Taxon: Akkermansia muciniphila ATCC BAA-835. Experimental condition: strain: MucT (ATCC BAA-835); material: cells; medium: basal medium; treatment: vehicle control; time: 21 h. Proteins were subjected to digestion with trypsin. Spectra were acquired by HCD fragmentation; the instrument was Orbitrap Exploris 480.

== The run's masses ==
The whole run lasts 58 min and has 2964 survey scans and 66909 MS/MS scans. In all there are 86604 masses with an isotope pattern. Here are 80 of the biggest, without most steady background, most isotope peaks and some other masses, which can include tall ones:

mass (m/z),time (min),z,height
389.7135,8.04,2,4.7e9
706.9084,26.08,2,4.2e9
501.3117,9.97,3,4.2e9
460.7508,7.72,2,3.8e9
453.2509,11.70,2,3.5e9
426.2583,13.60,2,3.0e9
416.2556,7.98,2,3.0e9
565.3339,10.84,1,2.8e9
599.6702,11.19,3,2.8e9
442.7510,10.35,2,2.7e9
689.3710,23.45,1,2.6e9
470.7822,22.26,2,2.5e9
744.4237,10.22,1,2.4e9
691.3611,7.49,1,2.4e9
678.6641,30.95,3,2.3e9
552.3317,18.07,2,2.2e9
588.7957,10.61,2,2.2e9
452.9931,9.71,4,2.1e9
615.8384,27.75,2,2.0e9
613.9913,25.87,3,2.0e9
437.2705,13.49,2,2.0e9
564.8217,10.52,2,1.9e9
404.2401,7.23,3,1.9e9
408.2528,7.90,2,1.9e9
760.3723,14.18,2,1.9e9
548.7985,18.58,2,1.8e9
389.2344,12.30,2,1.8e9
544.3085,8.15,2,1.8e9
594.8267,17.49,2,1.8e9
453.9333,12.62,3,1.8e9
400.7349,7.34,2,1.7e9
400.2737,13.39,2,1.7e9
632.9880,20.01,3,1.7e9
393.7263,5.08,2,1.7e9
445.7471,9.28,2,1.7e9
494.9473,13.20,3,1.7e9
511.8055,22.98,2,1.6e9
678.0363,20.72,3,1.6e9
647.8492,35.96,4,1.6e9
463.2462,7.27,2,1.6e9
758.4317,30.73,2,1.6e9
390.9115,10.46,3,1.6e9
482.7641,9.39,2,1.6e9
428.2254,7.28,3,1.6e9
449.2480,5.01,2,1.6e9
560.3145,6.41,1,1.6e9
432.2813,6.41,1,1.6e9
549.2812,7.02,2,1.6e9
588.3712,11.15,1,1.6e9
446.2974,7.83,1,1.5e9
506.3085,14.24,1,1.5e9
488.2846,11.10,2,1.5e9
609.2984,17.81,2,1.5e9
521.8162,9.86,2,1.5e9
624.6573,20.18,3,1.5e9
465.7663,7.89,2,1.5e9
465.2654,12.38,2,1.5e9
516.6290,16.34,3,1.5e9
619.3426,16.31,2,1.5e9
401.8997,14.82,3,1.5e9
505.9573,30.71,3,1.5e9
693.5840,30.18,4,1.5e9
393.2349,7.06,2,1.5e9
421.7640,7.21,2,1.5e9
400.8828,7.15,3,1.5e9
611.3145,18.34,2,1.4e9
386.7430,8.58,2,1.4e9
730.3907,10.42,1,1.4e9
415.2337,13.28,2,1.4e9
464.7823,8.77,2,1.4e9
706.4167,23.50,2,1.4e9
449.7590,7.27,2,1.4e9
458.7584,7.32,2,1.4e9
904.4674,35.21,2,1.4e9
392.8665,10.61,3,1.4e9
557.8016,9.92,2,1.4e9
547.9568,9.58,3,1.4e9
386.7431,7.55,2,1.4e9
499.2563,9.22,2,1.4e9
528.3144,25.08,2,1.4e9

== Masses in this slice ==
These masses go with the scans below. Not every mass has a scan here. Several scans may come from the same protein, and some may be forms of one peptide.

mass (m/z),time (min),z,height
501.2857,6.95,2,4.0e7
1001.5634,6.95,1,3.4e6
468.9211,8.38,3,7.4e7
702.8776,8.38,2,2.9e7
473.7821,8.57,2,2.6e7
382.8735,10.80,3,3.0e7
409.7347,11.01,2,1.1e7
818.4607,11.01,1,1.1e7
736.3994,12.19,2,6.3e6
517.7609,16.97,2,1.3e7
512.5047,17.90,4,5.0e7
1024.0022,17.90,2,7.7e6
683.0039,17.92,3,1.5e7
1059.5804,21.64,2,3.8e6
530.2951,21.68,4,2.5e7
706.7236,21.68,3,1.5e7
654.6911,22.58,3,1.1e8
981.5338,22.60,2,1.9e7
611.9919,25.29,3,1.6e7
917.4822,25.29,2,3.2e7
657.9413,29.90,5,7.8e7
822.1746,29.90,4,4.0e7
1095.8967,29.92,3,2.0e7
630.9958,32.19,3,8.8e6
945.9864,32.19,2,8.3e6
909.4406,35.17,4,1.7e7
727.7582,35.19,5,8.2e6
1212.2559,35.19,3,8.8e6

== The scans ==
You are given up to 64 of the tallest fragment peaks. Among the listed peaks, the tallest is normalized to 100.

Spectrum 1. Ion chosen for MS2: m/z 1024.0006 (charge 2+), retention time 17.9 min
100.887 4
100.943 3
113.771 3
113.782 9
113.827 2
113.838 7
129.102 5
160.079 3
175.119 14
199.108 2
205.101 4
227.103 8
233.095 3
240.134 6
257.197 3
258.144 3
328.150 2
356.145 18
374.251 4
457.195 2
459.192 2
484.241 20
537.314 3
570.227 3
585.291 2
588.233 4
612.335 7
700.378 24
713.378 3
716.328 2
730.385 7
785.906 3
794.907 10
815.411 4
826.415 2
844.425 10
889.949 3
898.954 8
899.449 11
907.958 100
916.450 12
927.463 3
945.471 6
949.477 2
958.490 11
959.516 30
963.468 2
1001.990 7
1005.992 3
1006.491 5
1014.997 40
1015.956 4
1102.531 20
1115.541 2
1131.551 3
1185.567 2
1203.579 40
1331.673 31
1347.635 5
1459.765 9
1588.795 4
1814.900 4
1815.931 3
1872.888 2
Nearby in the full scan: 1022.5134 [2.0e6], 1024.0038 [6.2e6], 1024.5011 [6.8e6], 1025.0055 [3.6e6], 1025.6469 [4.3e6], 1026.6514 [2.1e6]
Interpretation: MTPEEKKTWTDYYAKR (prob. 0.99)
From: Sulfatase (Amuc_1074, B2UR15)
Marked peaks: 907.958 = y14 2+, 1203.579 = y9, 1014.997 = precursor-H2O 2+, 1331.673 = y10, 700.378 = y5, 484.241 = internal PEEK, 1102.531 = y8, 356.145 = internal PEE, 175.119 = y1, 916.450 = y7, 958.490 = y15 2+, 899.449 = y14-NH3 2+, 794.907 = y12 2+, 844.425 = b7, 1459.765 = y11, 898.954 = y14-H2O 2+, 227.103 = internal PE, 730.385 = y11 2+, 612.335 = internal PEEKK, 240.134 = internal EK-H2O, 945.471 = b8, 1347.635 = b11, 815.411 = y6, 588.233 = b5, 374.251 = y3, 1588.795 = y12, 205.101 = a2, 1814.900 = y14, 570.227 = b5-H2O, 258.144 = internal EK, 785.906 = y12-H2O 2+, 257.197 = internal KK, 537.314 = y4, 927.463 = b8-H2O, 233.095 = b2, 713.378 = internal PEEKKT, 1131.551 = b9, 716.328 = b6, 949.477 = y15-H2O 2+, 1185.567 = y9-H2O, 199.108 = internal TP, 328.150 = internal TPE, 826.415 = b7-H2O, 459.192 = b4, 457.195 = internal TPEE, 1872.888 = b15

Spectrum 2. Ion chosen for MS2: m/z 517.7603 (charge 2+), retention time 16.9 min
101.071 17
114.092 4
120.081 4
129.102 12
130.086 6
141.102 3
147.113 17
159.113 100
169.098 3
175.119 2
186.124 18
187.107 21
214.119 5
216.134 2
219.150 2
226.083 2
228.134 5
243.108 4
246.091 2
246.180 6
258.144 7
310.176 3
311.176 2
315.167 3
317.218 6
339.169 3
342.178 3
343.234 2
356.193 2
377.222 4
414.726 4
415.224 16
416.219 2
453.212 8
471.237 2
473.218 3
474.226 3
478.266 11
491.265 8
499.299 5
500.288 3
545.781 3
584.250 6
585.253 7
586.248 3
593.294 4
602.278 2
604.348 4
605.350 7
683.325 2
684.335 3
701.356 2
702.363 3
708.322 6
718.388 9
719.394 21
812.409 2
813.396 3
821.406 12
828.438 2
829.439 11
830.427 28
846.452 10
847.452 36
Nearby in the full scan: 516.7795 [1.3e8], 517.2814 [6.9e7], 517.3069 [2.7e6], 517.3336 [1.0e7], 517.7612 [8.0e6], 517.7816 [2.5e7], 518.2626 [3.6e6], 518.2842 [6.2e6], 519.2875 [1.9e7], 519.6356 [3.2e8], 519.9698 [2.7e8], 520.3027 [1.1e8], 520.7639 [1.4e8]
Interpretation: NVIDDPAYK (prob. 0.99)
From: Sulfatase (Amuc_1074, B2UR15)
Marked peaks: 186.124 = a2, 147.113 = y1, 129.102 = y1-H2O, 821.406 = y7, 478.266 = y4, 130.086 = y1-NH3, 708.322 = y6, 214.119 = b2, 593.294 = y5, 310.176 = y2
Probably co-isolated: SVQNLNMVK [z=2] - 187.107 = b2, 246.180 = y2, 315.167 = b3, 377.222 = y3, 491.265 = y4, 604.348 = y5, 718.388 = y6, 846.452 = y7

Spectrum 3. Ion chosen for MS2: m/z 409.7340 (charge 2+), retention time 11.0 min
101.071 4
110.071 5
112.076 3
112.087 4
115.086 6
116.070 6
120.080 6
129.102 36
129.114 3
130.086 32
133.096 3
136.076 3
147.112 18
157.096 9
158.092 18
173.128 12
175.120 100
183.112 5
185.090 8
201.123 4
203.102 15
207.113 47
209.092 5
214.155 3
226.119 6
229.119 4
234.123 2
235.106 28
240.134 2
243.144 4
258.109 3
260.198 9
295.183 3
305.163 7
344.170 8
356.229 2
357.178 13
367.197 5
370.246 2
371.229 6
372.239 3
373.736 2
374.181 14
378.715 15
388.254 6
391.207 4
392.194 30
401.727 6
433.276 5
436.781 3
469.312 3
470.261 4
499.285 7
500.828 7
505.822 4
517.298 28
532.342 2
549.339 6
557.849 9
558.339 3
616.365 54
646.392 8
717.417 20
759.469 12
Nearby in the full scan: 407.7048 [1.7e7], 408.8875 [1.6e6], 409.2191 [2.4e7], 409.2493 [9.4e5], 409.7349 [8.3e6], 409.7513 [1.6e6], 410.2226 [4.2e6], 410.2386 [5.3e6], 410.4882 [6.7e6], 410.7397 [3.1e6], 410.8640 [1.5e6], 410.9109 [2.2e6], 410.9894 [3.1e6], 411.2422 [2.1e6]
Interpretation: TTVEQLK (prob. 0.99)
From: Sulfatase (Amuc_1074, B2UR15)
Marked peaks: 616.365 = y5, 129.102 = y1-H2O, 130.086 = y1-NH3, 517.298 = y4, 717.417 = y6, 147.112 = y1, 203.102 = b2, 357.178 = internal VEQ, 260.198 = y2, 185.090 = b2-H2O, 499.285 = y4-H2O, 371.229 = y3-NH3, 388.254 = y3, 101.071 = immonium Q, 470.261 = internal VEQL, 370.246 = y3-H2O
Probably co-isolated: INKLLNVKGTK [z=3] - 356.229 = b3, 433.276 = y4, 469.312 = b4, 532.342 = y5, 646.392 = y6, 759.469 = y7

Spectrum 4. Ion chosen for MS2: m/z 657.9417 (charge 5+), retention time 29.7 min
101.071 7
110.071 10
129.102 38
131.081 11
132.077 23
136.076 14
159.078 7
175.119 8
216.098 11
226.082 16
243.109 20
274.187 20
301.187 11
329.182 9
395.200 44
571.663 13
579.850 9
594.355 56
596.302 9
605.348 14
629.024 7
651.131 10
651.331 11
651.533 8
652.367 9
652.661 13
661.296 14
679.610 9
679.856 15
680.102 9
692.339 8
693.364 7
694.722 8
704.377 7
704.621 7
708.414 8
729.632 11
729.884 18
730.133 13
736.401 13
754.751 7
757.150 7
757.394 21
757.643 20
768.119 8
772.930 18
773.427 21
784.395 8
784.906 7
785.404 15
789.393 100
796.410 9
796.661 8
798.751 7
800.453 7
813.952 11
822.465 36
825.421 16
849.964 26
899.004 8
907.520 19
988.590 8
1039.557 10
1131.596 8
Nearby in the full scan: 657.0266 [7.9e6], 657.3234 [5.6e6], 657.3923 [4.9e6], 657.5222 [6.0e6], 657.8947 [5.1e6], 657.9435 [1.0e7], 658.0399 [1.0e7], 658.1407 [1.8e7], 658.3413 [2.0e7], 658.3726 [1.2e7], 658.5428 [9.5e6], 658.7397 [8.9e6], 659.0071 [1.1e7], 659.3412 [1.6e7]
Interpretation: NQQTVANHMAIYSDLKVLKDQVPEEMRK (prob. 0.90)
From: Sulfatase (Amuc_1074, B2UR15)
Marked peaks: 789.393 = y6, 395.200 = y6 2+, 129.102 = y1-H2O, 757.394 = b20 3+, 243.109 = b2, 226.082 = b2-NH3, 136.076 = immonium Y, 736.401 = y12 2+, 571.663 = y14 3+, 110.071 = immonium H, 1039.557 = y17 2+, 329.182 = internal QTV, 692.339 = y5, 1131.596 = y19 2+, 693.364 = y17 3+, 800.453 = y13 2+, 101.071 = immonium Q, 754.751 = y19 3+

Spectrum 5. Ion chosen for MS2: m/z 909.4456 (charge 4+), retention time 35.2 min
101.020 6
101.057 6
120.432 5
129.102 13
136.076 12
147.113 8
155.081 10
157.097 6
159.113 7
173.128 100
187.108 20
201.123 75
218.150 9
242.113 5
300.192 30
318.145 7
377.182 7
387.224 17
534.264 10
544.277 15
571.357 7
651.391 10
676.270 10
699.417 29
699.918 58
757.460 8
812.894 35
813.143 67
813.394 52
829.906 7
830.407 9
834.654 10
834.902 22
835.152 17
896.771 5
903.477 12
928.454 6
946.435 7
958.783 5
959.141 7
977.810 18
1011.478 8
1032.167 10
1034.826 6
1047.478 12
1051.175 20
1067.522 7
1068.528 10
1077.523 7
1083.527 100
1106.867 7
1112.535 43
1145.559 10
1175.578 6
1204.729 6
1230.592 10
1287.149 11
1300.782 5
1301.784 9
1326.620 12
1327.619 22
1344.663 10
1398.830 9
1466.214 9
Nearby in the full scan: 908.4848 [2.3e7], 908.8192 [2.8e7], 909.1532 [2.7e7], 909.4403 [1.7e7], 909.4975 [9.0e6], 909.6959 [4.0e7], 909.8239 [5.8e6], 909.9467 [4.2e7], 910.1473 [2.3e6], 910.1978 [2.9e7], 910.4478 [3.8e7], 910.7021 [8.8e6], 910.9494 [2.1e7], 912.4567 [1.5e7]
Interpretation: SIVSPGYGWDLGELNRMTPEEKKTWTDYYAK (prob. 0.99)
From: Sulfatase (Amuc_1074, B2UR15)
Marked peaks: 1083.527 = y27 3+, 173.128 = a2, 201.123 = b2, 1112.535 = y28 3+, 300.192 = b3, 834.902 = y28 4+ isotope, 1051.175 = y26 3+, 187.108 = internal VS, 977.810 = y24 3+, 835.152 = y28 4+ 2nd isotope, 387.224 = b4, 544.277 = y4, 129.102 = y1-H2O, 1047.478 = y8, 136.076 = immonium Y, 1287.149 = y21 2+, 1344.663 = y22 2+, 834.654 = y28 4+, 1230.592 = b22 2+, 155.081 = internal PG, 676.270 = internal PGYGWD, 1032.167 = y25 3+, 1145.559 = y29 3+, 830.407 = y13 2+ isotope, 218.150 = y2, 1466.214 = y24 2+, 147.113 = y1, 959.141 = b25 3+, 829.906 = y13 2+, 946.435 = y7, 318.145 = internal PGY, 159.113 = internal VS-CO, 1175.578 = b11, 242.113 = internal SPG, 896.771 = y22 3+, 958.783 = y23 3+
Probably co-isolated: YRVDGALYEMQPPPVHLSVPVISR [z=3] - 534.264 = b4, 571.357 = y5, 757.460 = y7, 1067.522 = b9, 1300.782 = y12, 1326.620 = b11

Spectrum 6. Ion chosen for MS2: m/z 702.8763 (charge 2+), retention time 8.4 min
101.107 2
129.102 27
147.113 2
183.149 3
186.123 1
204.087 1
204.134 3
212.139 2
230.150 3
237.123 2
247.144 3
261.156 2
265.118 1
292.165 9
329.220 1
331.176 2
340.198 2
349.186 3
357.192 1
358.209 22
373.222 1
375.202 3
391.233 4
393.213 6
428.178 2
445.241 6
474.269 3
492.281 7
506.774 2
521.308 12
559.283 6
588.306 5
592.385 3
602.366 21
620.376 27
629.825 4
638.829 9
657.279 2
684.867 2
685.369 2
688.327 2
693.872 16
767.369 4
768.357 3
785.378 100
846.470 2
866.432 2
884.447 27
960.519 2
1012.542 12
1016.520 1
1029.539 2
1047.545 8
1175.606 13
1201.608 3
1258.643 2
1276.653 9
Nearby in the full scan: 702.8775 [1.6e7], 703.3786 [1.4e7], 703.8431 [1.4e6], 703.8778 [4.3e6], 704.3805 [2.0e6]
Interpretation: KTYKVPENSPGGK (prob. 0.99)
From: Sulfatase (Amuc_1074, B2UR15)
Marked peaks: 785.378 = y8, 884.447 = y9, 620.376 = b5, 129.102 = y1-H2O, 358.209 = y4, 602.366 = b5-H2O, 693.872 = precursor-H2O 2+, 1175.606 = y11, 1012.542 = y10, 521.308 = b4, 292.165 = internal YK, 638.829 = y12 2+, 1276.653 = y12, 1047.545 = b9, 492.281 = internal TYKV, 393.213 = b3, 559.283 = y6, 445.241 = y5, 588.306 = y11 2+, 767.369 = y8-H2O, 391.233 = internal YKV, 629.825 = b12 2+, 592.385 = a5, 230.150 = b2, 768.357 = y8-NH3, 375.202 = b3-H2O, 204.134 = y2, 1258.643 = b12, 688.327 = y7, 212.139 = b2-H2O, 261.156 = y3, 1029.539 = b9-H2O, 506.774 = y10 2+, 960.519 = b8, 101.107 = a1, 428.178 = internal PENS, 340.198 = y4-H2O, 147.113 = y1, 866.432 = y9-H2O, 237.123 = internal TY-CO, 846.470 = b7, 265.118 = internal TY, 186.123 = y2-H2O

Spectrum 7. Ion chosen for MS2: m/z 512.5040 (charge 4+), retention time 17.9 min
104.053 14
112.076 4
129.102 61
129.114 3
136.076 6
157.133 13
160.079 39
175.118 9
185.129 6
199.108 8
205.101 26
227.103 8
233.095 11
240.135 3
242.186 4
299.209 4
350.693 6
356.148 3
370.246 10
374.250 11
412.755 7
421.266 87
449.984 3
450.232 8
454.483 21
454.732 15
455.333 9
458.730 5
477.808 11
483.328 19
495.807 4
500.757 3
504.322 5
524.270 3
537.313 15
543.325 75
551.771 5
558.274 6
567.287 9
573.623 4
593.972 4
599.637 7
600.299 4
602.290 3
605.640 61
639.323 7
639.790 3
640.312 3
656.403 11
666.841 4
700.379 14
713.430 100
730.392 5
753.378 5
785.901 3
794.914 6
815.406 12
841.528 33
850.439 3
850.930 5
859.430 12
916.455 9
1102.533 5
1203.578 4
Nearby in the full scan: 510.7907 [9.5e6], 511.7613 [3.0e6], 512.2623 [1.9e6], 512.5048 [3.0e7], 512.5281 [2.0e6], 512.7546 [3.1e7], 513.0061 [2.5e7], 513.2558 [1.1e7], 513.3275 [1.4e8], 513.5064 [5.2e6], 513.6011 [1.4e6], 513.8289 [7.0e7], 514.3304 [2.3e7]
Same neutral mass as scan 1, in a different charge state and at about the same time. Shared peaks include scan 1's y4, y5, y6, y7, y8, y9, y11 2+ and y12 2+.
Interpretation: MTPEEKKTWTDYYAKR (prob. 0.99)
From: Sulfatase (Amuc_1074, B2UR15)
Marked peaks: 605.640 = y14 3+, 205.101 = a2, 454.483 = y14 4+, 454.732 = y14 4+ isotope, 537.313 = y4, 700.379 = y5, 104.053 = immonium M, 815.406 = y6, 859.430 = y13 2+, 233.095 = b2, 374.250 = y3, 175.118 = y1, 916.455 = y7, 639.323 = y15 3+, 136.076 = immonium Y, 794.914 = y12 2+, 350.693 = y5 2+, 1102.533 = y8, 551.771 = y8 2+, 730.392 = y11 2+, 458.730 = y7 2+, 1203.578 = y9, 129.114 = immonium R, 356.148 = internal PEE, 785.901 = y12-H2O 2+, 602.290 = y9 2+
Probably co-isolated: ALKGLPGTIR [z=2] - 185.129 = b2, 370.246 = b4, 483.328 = b5, 543.325 = y5, 713.430 = y7, 841.528 = y8

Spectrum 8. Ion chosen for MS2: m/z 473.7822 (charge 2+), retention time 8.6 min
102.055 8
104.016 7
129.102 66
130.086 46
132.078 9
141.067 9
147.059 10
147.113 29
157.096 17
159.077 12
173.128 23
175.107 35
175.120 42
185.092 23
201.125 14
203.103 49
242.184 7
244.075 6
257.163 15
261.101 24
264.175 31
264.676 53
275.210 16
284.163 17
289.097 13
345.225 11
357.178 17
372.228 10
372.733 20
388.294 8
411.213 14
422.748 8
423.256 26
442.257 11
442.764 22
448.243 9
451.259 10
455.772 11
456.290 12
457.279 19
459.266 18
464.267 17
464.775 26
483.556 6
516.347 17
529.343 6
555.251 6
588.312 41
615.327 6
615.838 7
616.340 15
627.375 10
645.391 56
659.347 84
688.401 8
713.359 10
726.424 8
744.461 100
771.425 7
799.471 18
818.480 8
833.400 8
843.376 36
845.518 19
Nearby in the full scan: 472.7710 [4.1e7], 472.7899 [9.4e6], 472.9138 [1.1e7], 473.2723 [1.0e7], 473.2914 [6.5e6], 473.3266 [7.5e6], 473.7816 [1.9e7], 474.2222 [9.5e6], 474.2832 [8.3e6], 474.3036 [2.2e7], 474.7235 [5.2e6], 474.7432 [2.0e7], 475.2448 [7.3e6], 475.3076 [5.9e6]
Compared with scan 3, this peptide measures about 128.10 Da heavier. Recurring here: scan 3's b2 and y1. Shifted by that mass: that scan's y2 to 388.294 (y3 here), y3 to 516.347 (y4 here), y4 to 645.391 (y5 here), y5 to 744.461 (y6 here), y6 to 845.518 (y7 here).
Interpretation: TTVEQLKK (prob. 0.99)
From: Sulfatase (Amuc_1074, B2UR15)
Marked peaks: 744.461 = y6, 129.102 = y1-H2O, 645.391 = y5, 203.103 = b2, 130.086 = y1-NH3, 175.107 = a2, 147.113 = y1, 464.775 = precursor-H2O 2+, 423.256 = y7 2+, 185.092 = b2-H2O, 372.733 = y6 2+, 845.518 = y7, 516.347 = y4, 284.163 = b3-H2O, 357.178 = internal VEQ, 275.210 = y2, 627.375 = y5-H2O, 102.055 = immonium E, 388.294 = y3

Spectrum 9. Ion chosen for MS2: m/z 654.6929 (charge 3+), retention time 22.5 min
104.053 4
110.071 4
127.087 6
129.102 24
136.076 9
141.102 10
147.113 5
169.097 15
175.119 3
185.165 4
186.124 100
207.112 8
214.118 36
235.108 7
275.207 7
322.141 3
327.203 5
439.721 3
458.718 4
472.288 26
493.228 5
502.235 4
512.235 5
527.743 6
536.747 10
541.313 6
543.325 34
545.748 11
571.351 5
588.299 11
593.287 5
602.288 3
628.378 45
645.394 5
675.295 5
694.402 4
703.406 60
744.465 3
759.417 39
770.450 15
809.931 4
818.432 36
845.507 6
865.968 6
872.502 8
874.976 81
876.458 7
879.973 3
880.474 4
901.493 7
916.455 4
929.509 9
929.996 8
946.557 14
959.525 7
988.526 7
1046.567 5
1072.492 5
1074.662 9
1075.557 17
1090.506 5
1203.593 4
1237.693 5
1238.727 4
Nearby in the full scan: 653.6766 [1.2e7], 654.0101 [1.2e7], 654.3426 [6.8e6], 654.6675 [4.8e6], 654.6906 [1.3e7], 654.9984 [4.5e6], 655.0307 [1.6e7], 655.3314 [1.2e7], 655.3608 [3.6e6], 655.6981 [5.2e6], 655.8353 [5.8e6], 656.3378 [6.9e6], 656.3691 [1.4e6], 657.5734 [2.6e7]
Compared with scan 8, this peptide measures about 1015.51 Da heavier. The peaks in common include that scan's y1, y2, y5, y6 and y7.
Interpretation: NVIDDPAYKTTVEQLKK (prob. 0.99)
From: Sulfatase (Amuc_1074, B2UR15)
Marked peaks: 186.124 = a2, 874.976 = y15 2+, 703.406 = y12 2+, 818.432 = y14 2+, 214.118 = b2, 129.102 = y1-H2O, 169.097 = internal PA, 946.557 = y8, 141.102 = internal PA-CO, 136.076 = immonium Y, 1074.662 = y9, 275.207 = y2, 865.968 = y15-H2O 2+, 845.507 = y7, 327.203 = b3, 645.394 = y5, 147.113 = y1, 694.402 = y12-H2O 2+, 744.465 = y6
Probably co-isolated: YASSMNIPVTAR [z=2] - 175.119 = y1, 235.108 = b2, 322.141 = b3, 543.325 = y5, 770.450 = y7, 901.493 = y8, 988.526 = y9, 1075.557 = y10

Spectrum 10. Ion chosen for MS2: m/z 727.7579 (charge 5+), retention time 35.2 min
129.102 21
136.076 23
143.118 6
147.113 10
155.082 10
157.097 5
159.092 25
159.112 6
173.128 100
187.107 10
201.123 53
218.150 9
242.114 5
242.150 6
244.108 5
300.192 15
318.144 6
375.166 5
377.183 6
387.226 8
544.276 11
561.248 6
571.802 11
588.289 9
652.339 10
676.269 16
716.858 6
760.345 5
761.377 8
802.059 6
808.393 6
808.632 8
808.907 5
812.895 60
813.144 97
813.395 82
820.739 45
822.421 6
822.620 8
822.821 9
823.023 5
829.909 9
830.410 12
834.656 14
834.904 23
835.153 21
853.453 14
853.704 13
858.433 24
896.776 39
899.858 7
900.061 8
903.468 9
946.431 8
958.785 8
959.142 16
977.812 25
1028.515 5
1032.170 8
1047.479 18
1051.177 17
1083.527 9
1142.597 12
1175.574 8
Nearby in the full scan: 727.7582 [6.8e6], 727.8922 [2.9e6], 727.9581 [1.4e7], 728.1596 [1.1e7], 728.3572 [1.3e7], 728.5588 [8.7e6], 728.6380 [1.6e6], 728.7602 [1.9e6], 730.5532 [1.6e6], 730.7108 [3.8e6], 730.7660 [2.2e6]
The same neutral mass as scan 5, at another charge and at about the same time. Shared peaks include that scan's y8, y13 2+, y22 3+, y23 3+, y24 3+, y25 3+, y26 3+ and y27 3+.
Interpretation: SIVSPGYGWDLGELNRMTPEEKKTWTDYYAK (prob. 0.99)
From: Sulfatase (Amuc_1074, B2UR15)
Marked peaks: 173.128 = a2, 201.123 = b2, 820.739 = b22 3+, 896.776 = y22 3+, 159.092 = immonium W, 977.812 = y24 3+, 858.433 = y21 3+, 136.076 = immonium Y, 129.102 = y1-H2O, 1047.479 = y8, 1051.177 = y26 3+, 959.142 = b25 3+, 676.269 = internal PGYGWD, 300.192 = b3, 830.410 = y13 2+ isotope, 544.276 = y4, 155.082 = internal PG, 652.339 = y10 2+, 187.107 = internal VS, 147.113 = y1, 829.909 = y13 2+, 588.289 = y9 2+, 1083.527 = y27 3+, 218.150 = y2, 761.377 = b8, 387.226 = b4, 958.785 = y23 3+, 946.431 = y7, 1032.170 = y25 3+, 1175.574 = b11, 716.858 = y11 2+, 159.112 = internal VS-CO, 561.248 = internal PGYGW, 318.144 = internal PGY, 760.345 = y6, 242.114 = internal SPG, 244.108 = internal GW, 1028.515 = b19-H2O 2+, 375.166 = internal PGYG

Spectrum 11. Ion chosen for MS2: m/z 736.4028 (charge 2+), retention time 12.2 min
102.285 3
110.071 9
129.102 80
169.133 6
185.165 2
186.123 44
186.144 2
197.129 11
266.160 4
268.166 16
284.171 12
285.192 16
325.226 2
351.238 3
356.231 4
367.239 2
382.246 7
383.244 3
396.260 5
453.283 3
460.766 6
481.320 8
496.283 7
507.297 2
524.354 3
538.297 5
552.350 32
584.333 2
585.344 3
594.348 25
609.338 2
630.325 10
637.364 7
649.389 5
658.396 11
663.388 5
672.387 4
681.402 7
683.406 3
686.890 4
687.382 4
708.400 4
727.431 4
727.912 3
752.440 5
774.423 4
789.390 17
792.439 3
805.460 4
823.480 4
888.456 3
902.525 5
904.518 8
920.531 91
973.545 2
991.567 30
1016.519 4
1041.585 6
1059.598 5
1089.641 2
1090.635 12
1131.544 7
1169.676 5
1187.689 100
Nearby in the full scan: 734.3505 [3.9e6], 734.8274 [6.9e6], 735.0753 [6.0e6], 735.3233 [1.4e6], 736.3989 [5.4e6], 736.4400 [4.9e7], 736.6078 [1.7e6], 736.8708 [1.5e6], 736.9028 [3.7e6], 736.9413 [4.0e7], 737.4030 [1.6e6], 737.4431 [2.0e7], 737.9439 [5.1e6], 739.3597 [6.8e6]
Interpretation: VLKDQVPEEMRK (prob. 0.90)
From: Sulfatase (Amuc_1074, B2UR15)
Marked peaks: 129.102 = y1-H2O, 789.390 = y6, 630.325 = y10 2+, 1131.544 = y9, 1016.519 = y8, 683.406 = b6, 888.456 = y7, 185.165 = a2, 584.333 = b5
Probably co-isolated: VGKPVAPAAGQLVHK [z=2] - 284.171 = y2, 285.192 = b3, 382.246 = b4, 552.350 = b6, 681.402 = y6, 752.440 = y7, 823.480 = y8, 920.531 = y9, 991.567 = y10, 1089.641 = b12, 1090.635 = y11, 1187.689 = y12

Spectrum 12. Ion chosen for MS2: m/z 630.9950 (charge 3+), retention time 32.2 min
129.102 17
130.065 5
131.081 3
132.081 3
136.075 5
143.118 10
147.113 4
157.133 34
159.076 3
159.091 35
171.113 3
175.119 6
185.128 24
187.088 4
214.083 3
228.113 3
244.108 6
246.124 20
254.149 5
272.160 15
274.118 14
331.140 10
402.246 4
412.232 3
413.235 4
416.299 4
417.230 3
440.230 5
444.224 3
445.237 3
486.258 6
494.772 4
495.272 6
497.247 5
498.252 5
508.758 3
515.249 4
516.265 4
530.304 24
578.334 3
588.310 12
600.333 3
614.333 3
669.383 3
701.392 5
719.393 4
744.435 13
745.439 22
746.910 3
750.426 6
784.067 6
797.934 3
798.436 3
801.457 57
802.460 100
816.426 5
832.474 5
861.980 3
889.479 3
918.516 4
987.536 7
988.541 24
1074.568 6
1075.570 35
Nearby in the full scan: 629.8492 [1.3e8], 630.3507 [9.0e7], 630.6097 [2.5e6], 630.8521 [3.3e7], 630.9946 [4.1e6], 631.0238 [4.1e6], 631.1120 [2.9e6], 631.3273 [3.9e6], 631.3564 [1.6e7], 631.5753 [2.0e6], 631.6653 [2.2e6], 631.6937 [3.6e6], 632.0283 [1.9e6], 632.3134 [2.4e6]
Interpretation: KSIVSPGYGWDLGELNR (prob. 0.90)
From: Sulfatase (Amuc_1074, B2UR15)
Marked peaks: 159.091 = immonium W, 1075.570 = b10, 588.310 = y5, 175.119 = y1, 816.426 = y7, 136.075 = immonium Y, 701.392 = y6, 402.246 = y3, 669.383 = b7, 445.237 = b9 2+, 889.479 = b9
Probably co-isolated: ALSWGITGANLR [z=2] - 185.128 = b2, 272.160 = b3, 530.304 = y5, 744.435 = y7, 801.457 = y8, 987.536 = y9, 1074.568 = y10

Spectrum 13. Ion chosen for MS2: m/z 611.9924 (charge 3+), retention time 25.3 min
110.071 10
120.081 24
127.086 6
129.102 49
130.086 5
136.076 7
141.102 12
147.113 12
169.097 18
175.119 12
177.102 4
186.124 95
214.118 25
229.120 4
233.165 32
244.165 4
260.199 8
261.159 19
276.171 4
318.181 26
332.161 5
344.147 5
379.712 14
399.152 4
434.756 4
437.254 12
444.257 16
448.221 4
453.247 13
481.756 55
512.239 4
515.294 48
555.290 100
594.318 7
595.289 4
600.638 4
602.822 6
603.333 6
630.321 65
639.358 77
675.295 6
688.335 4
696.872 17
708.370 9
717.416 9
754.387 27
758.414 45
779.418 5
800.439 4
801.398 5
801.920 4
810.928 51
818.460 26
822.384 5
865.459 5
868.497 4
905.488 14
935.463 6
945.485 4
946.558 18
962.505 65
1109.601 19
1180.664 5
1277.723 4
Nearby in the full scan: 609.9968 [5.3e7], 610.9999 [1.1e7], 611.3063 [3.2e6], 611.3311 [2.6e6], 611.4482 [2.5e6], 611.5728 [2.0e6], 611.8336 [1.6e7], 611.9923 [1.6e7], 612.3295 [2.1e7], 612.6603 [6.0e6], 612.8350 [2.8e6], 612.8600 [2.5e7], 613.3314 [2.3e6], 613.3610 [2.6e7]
Compared with scan 9, this peptide measures about 128.10 Da lighter. Shared peaks include that scan's b2 and y1. Moved by the same mass, divided by the ion's charge: that scan's y7 to 717.416 (y6 here), y8 to 818.460 (y7 here), y9 to 946.558 (y8 here), y12 2+ to 639.358 (y11 2+ here), y14 2+ to 754.387 (y13 2+ here).
Interpretation: NVIDDPAYKTTVEQLK (prob. 0.99)
From: Sulfatase (Amuc_1074, B2UR15)
Marked peaks: 186.124 = a2, 639.358 = y11 2+, 810.928 = y14 2+, 129.102 = y1-H2O, 754.387 = y13 2+, 818.460 = y7, 214.118 = b2, 946.558 = y8, 696.872 = y12 2+, 147.113 = y1, 717.416 = y6, 260.199 = y2, 136.076 = immonium Y, 344.147 = internal IDD, 130.086 = y1-NH3, 1180.664 = y10, 332.161 = internal PAY, 1277.723 = y11, 399.152 = internal DDPA, 801.920 = y14-H2O 2+
Probably co-isolated: IFGFKDAPTAR [z=2] - 175.119 = y1, 261.159 = b2, 318.181 = b3, 444.257 = y4, 515.294 = y5, 630.321 = y6, 708.370 = b6, 758.414 = y7, 905.488 = y8, 962.505 = y9

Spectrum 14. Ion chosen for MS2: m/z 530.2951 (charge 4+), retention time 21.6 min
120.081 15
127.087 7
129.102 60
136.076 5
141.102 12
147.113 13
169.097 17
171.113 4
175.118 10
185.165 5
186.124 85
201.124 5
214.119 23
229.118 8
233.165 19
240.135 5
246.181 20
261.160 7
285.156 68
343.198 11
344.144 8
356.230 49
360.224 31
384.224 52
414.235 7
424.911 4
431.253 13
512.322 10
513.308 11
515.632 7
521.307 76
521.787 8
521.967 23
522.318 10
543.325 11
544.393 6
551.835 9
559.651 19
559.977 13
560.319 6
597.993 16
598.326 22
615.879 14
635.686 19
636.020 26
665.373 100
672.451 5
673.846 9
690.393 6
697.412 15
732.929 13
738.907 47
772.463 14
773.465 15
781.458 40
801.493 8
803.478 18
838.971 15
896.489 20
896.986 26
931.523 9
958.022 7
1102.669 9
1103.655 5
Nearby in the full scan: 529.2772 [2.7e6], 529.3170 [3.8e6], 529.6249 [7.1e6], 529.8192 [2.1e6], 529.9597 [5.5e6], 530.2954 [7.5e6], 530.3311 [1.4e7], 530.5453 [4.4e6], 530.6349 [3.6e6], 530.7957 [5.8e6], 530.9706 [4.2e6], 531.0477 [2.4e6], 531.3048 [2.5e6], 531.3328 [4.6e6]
Against scan 9, this peptide measures about 156.09 Da heavier. Shared peaks include that scan's b2. Moved by the same mass, divided by the ion's charge: that scan's y5 to 801.493 (y6 here), y8 to 1102.669 (y9 here), y12 2+ to 781.458 (y13 2+ here), y14 2+ to 896.489 (y15 2+ here).
Interpretation: NVIDDPAYKTTVEQLKKR (prob. 0.99)
From: Sulfatase (Amuc_1074, B2UR15)
Marked peaks: 186.124 = a2, 521.307 = y13 3+, 781.458 = y13 2+, 896.986 = y15 2+ isotope, 636.020 = y16 3+ isotope, 214.119 = b2, 598.326 = y15 3+ isotope, 896.489 = y15 2+, 559.651 = y14 3+, 635.686 = y16 3+, 597.993 = y15 3+, 697.412 = y11 2+, 838.971 = y14 2+, 615.879 = y10 2+, 732.929 = y12 2+, 543.325 = y9-NH3 2+, 175.118 = y1, 551.835 = y9 2+, 1102.669 = y9, 344.144 = internal IDD, 801.493 = y6, 544.393 = y4, 672.451 = y5, 136.076 = immonium Y

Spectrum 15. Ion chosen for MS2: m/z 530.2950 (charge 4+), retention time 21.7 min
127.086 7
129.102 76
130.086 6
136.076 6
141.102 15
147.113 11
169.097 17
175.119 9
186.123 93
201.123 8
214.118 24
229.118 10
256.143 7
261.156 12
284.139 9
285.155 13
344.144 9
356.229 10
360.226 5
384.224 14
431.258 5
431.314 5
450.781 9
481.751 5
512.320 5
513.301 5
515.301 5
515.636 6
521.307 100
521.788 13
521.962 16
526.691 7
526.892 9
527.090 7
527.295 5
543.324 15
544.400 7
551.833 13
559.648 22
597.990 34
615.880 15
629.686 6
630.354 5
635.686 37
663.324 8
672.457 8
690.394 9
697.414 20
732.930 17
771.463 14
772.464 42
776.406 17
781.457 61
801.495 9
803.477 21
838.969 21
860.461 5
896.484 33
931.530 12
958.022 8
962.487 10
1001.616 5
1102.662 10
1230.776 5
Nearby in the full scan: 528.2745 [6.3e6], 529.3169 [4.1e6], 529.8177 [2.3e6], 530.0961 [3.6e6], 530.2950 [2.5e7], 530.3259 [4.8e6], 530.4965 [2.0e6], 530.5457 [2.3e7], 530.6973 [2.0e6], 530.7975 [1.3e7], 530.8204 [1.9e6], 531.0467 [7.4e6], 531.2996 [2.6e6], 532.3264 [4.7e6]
Same precursor as scan 14 and at about the same time. Recurring here: that scan's y12 2+, y13 2+, y13 3+, y14 2+, y14 3+, y15 2+, y15 3+ and y16 3+.
Interpretation: NVIDDPAYKTTVEQLKKR (prob. 0.99)
From: Sulfatase (Amuc_1074, B2UR15)
Marked peaks: 521.307 = y13 3+, 186.123 = a2, 781.457 = y13 2+, 635.686 = y16 3+, 597.990 = y15 3+, 896.484 = y15 2+, 214.118 = b2, 559.648 = y14 3+, 838.969 = y14 2+, 697.414 = y11 2+, 732.930 = y12 2+, 169.097 = internal PA, 141.102 = internal PA-CO, 615.880 = y10 2+, 543.324 = y9-NH3 2+, 551.833 = y9 2+, 1102.662 = y9, 229.118 = internal ID, 175.119 = y1, 801.495 = y6, 450.781 = y7 2+, 344.144 = internal IDD, 201.123 = internal TV, 672.457 = y5, 136.076 = immonium Y, 1001.616 = y8, 431.314 = y3

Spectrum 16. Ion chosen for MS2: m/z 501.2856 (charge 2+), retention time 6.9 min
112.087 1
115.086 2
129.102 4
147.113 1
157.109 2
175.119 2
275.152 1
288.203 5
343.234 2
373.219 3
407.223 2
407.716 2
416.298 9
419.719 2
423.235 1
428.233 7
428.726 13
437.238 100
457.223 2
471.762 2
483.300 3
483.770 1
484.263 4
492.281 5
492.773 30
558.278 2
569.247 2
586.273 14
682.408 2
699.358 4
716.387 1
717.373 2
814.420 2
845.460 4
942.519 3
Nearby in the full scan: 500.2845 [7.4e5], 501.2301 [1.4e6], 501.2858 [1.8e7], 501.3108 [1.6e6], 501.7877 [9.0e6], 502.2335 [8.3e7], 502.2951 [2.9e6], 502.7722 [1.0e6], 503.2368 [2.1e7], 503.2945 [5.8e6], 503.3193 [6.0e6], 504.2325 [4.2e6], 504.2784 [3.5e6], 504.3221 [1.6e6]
Interpretation: RYHELRK (prob. 0.99)
From: Sulfatase (Amuc_1074, B2UR15)
Marked peaks: 492.773 = precursor-NH3 2+, 586.273 = b4, 416.298 = y3, 428.233 = b6 2+, 492.281 = precursor-H2O 2+, 129.102 = y1-H2O, 845.460 = y6, 699.358 = b5, 419.719 = b6-NH3 2+, 558.278 = a4, 569.247 = b4-NH3, 423.235 = y6 2+, 147.113 = y1, 112.087 = immonium R-NH3

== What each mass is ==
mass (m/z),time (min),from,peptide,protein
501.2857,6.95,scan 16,RYHELRK,Sulfatase (B2UR15)
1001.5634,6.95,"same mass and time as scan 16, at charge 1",RYHELRK,Sulfatase (B2UR15)
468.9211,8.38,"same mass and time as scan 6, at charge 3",KTYKVPENSPGGK,Sulfatase (B2UR15)
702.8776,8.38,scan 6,KTYKVPENSPGGK,Sulfatase (B2UR15)
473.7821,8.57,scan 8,TTVEQLKK,Sulfatase (B2UR15)
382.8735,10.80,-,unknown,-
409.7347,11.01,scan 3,TTVEQLK,Sulfatase (B2UR15)
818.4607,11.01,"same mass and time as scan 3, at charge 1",TTVEQLK,Sulfatase (B2UR15)
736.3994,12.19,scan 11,VLKDQVPEEMRK,Sulfatase (B2UR15)
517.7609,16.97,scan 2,NVIDDPAYK,Sulfatase (B2UR15)
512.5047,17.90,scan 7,MTPEEKKTWTDYYAKR,Sulfatase (B2UR15)
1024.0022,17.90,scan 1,MTPEEKKTWTDYYAKR,Sulfatase (B2UR15)
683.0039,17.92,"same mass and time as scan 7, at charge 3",MTPEEKKTWTDYYAKR,Sulfatase (B2UR15)
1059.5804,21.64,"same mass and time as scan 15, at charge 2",NVIDDPAYKTTVEQLKKR,Sulfatase (B2UR15)
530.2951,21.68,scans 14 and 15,NVIDDPAYKTTVEQLKKR,Sulfatase (B2UR15)
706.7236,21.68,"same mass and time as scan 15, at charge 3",NVIDDPAYKTTVEQLKKR,Sulfatase (B2UR15)
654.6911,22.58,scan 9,NVIDDPAYKTTVEQLKK,Sulfatase (B2UR15)
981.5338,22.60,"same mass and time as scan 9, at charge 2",NVIDDPAYKTTVEQLKK,Sulfatase (B2UR15)
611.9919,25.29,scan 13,NVIDDPAYKTTVEQLK,Sulfatase (B2UR15)
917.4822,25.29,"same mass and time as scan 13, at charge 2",NVIDDPAYKTTVEQLK,Sulfatase (B2UR15)
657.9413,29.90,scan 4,NQQTVANHMAIYSDLKVLKDQVPEEMRK,Sulfatase (B2UR15)
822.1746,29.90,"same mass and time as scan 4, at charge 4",NQQTVANHMAIYSDLKVLKDQVPEEMRK,Sulfatase (B2UR15)
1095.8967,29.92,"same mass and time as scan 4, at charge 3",NQQTVANHMAIYSDLKVLKDQVPEEMRK,Sulfatase (B2UR15)
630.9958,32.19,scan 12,KSIVSPGYGWDLGELNR,Sulfatase (B2UR15)
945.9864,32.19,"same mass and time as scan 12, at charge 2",KSIVSPGYGWDLGELNR,Sulfatase (B2UR15)
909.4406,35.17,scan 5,SIVSPGYGWDLGELNRMTPEEKKTWTDYYAK,Sulfatase (B2UR15)
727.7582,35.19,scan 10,SIVSPGYGWDLGELNRMTPEEKKTWTDYYAK,Sulfatase (B2UR15)
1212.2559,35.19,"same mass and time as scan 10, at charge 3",SIVSPGYGWDLGELNRMTPEEKKTWTDYYAK,Sulfatase (B2UR15)

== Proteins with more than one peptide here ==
- Scans 1, 2, 3, 4, 5, 6, 7, 8, 9, 10, 11, 12, 13, 14, 15 and 16: 13 peptides of Sulfatase (Amuc_1074, B2UR15). These scans cover residues 244-303 and 506-541 of its 552 residues.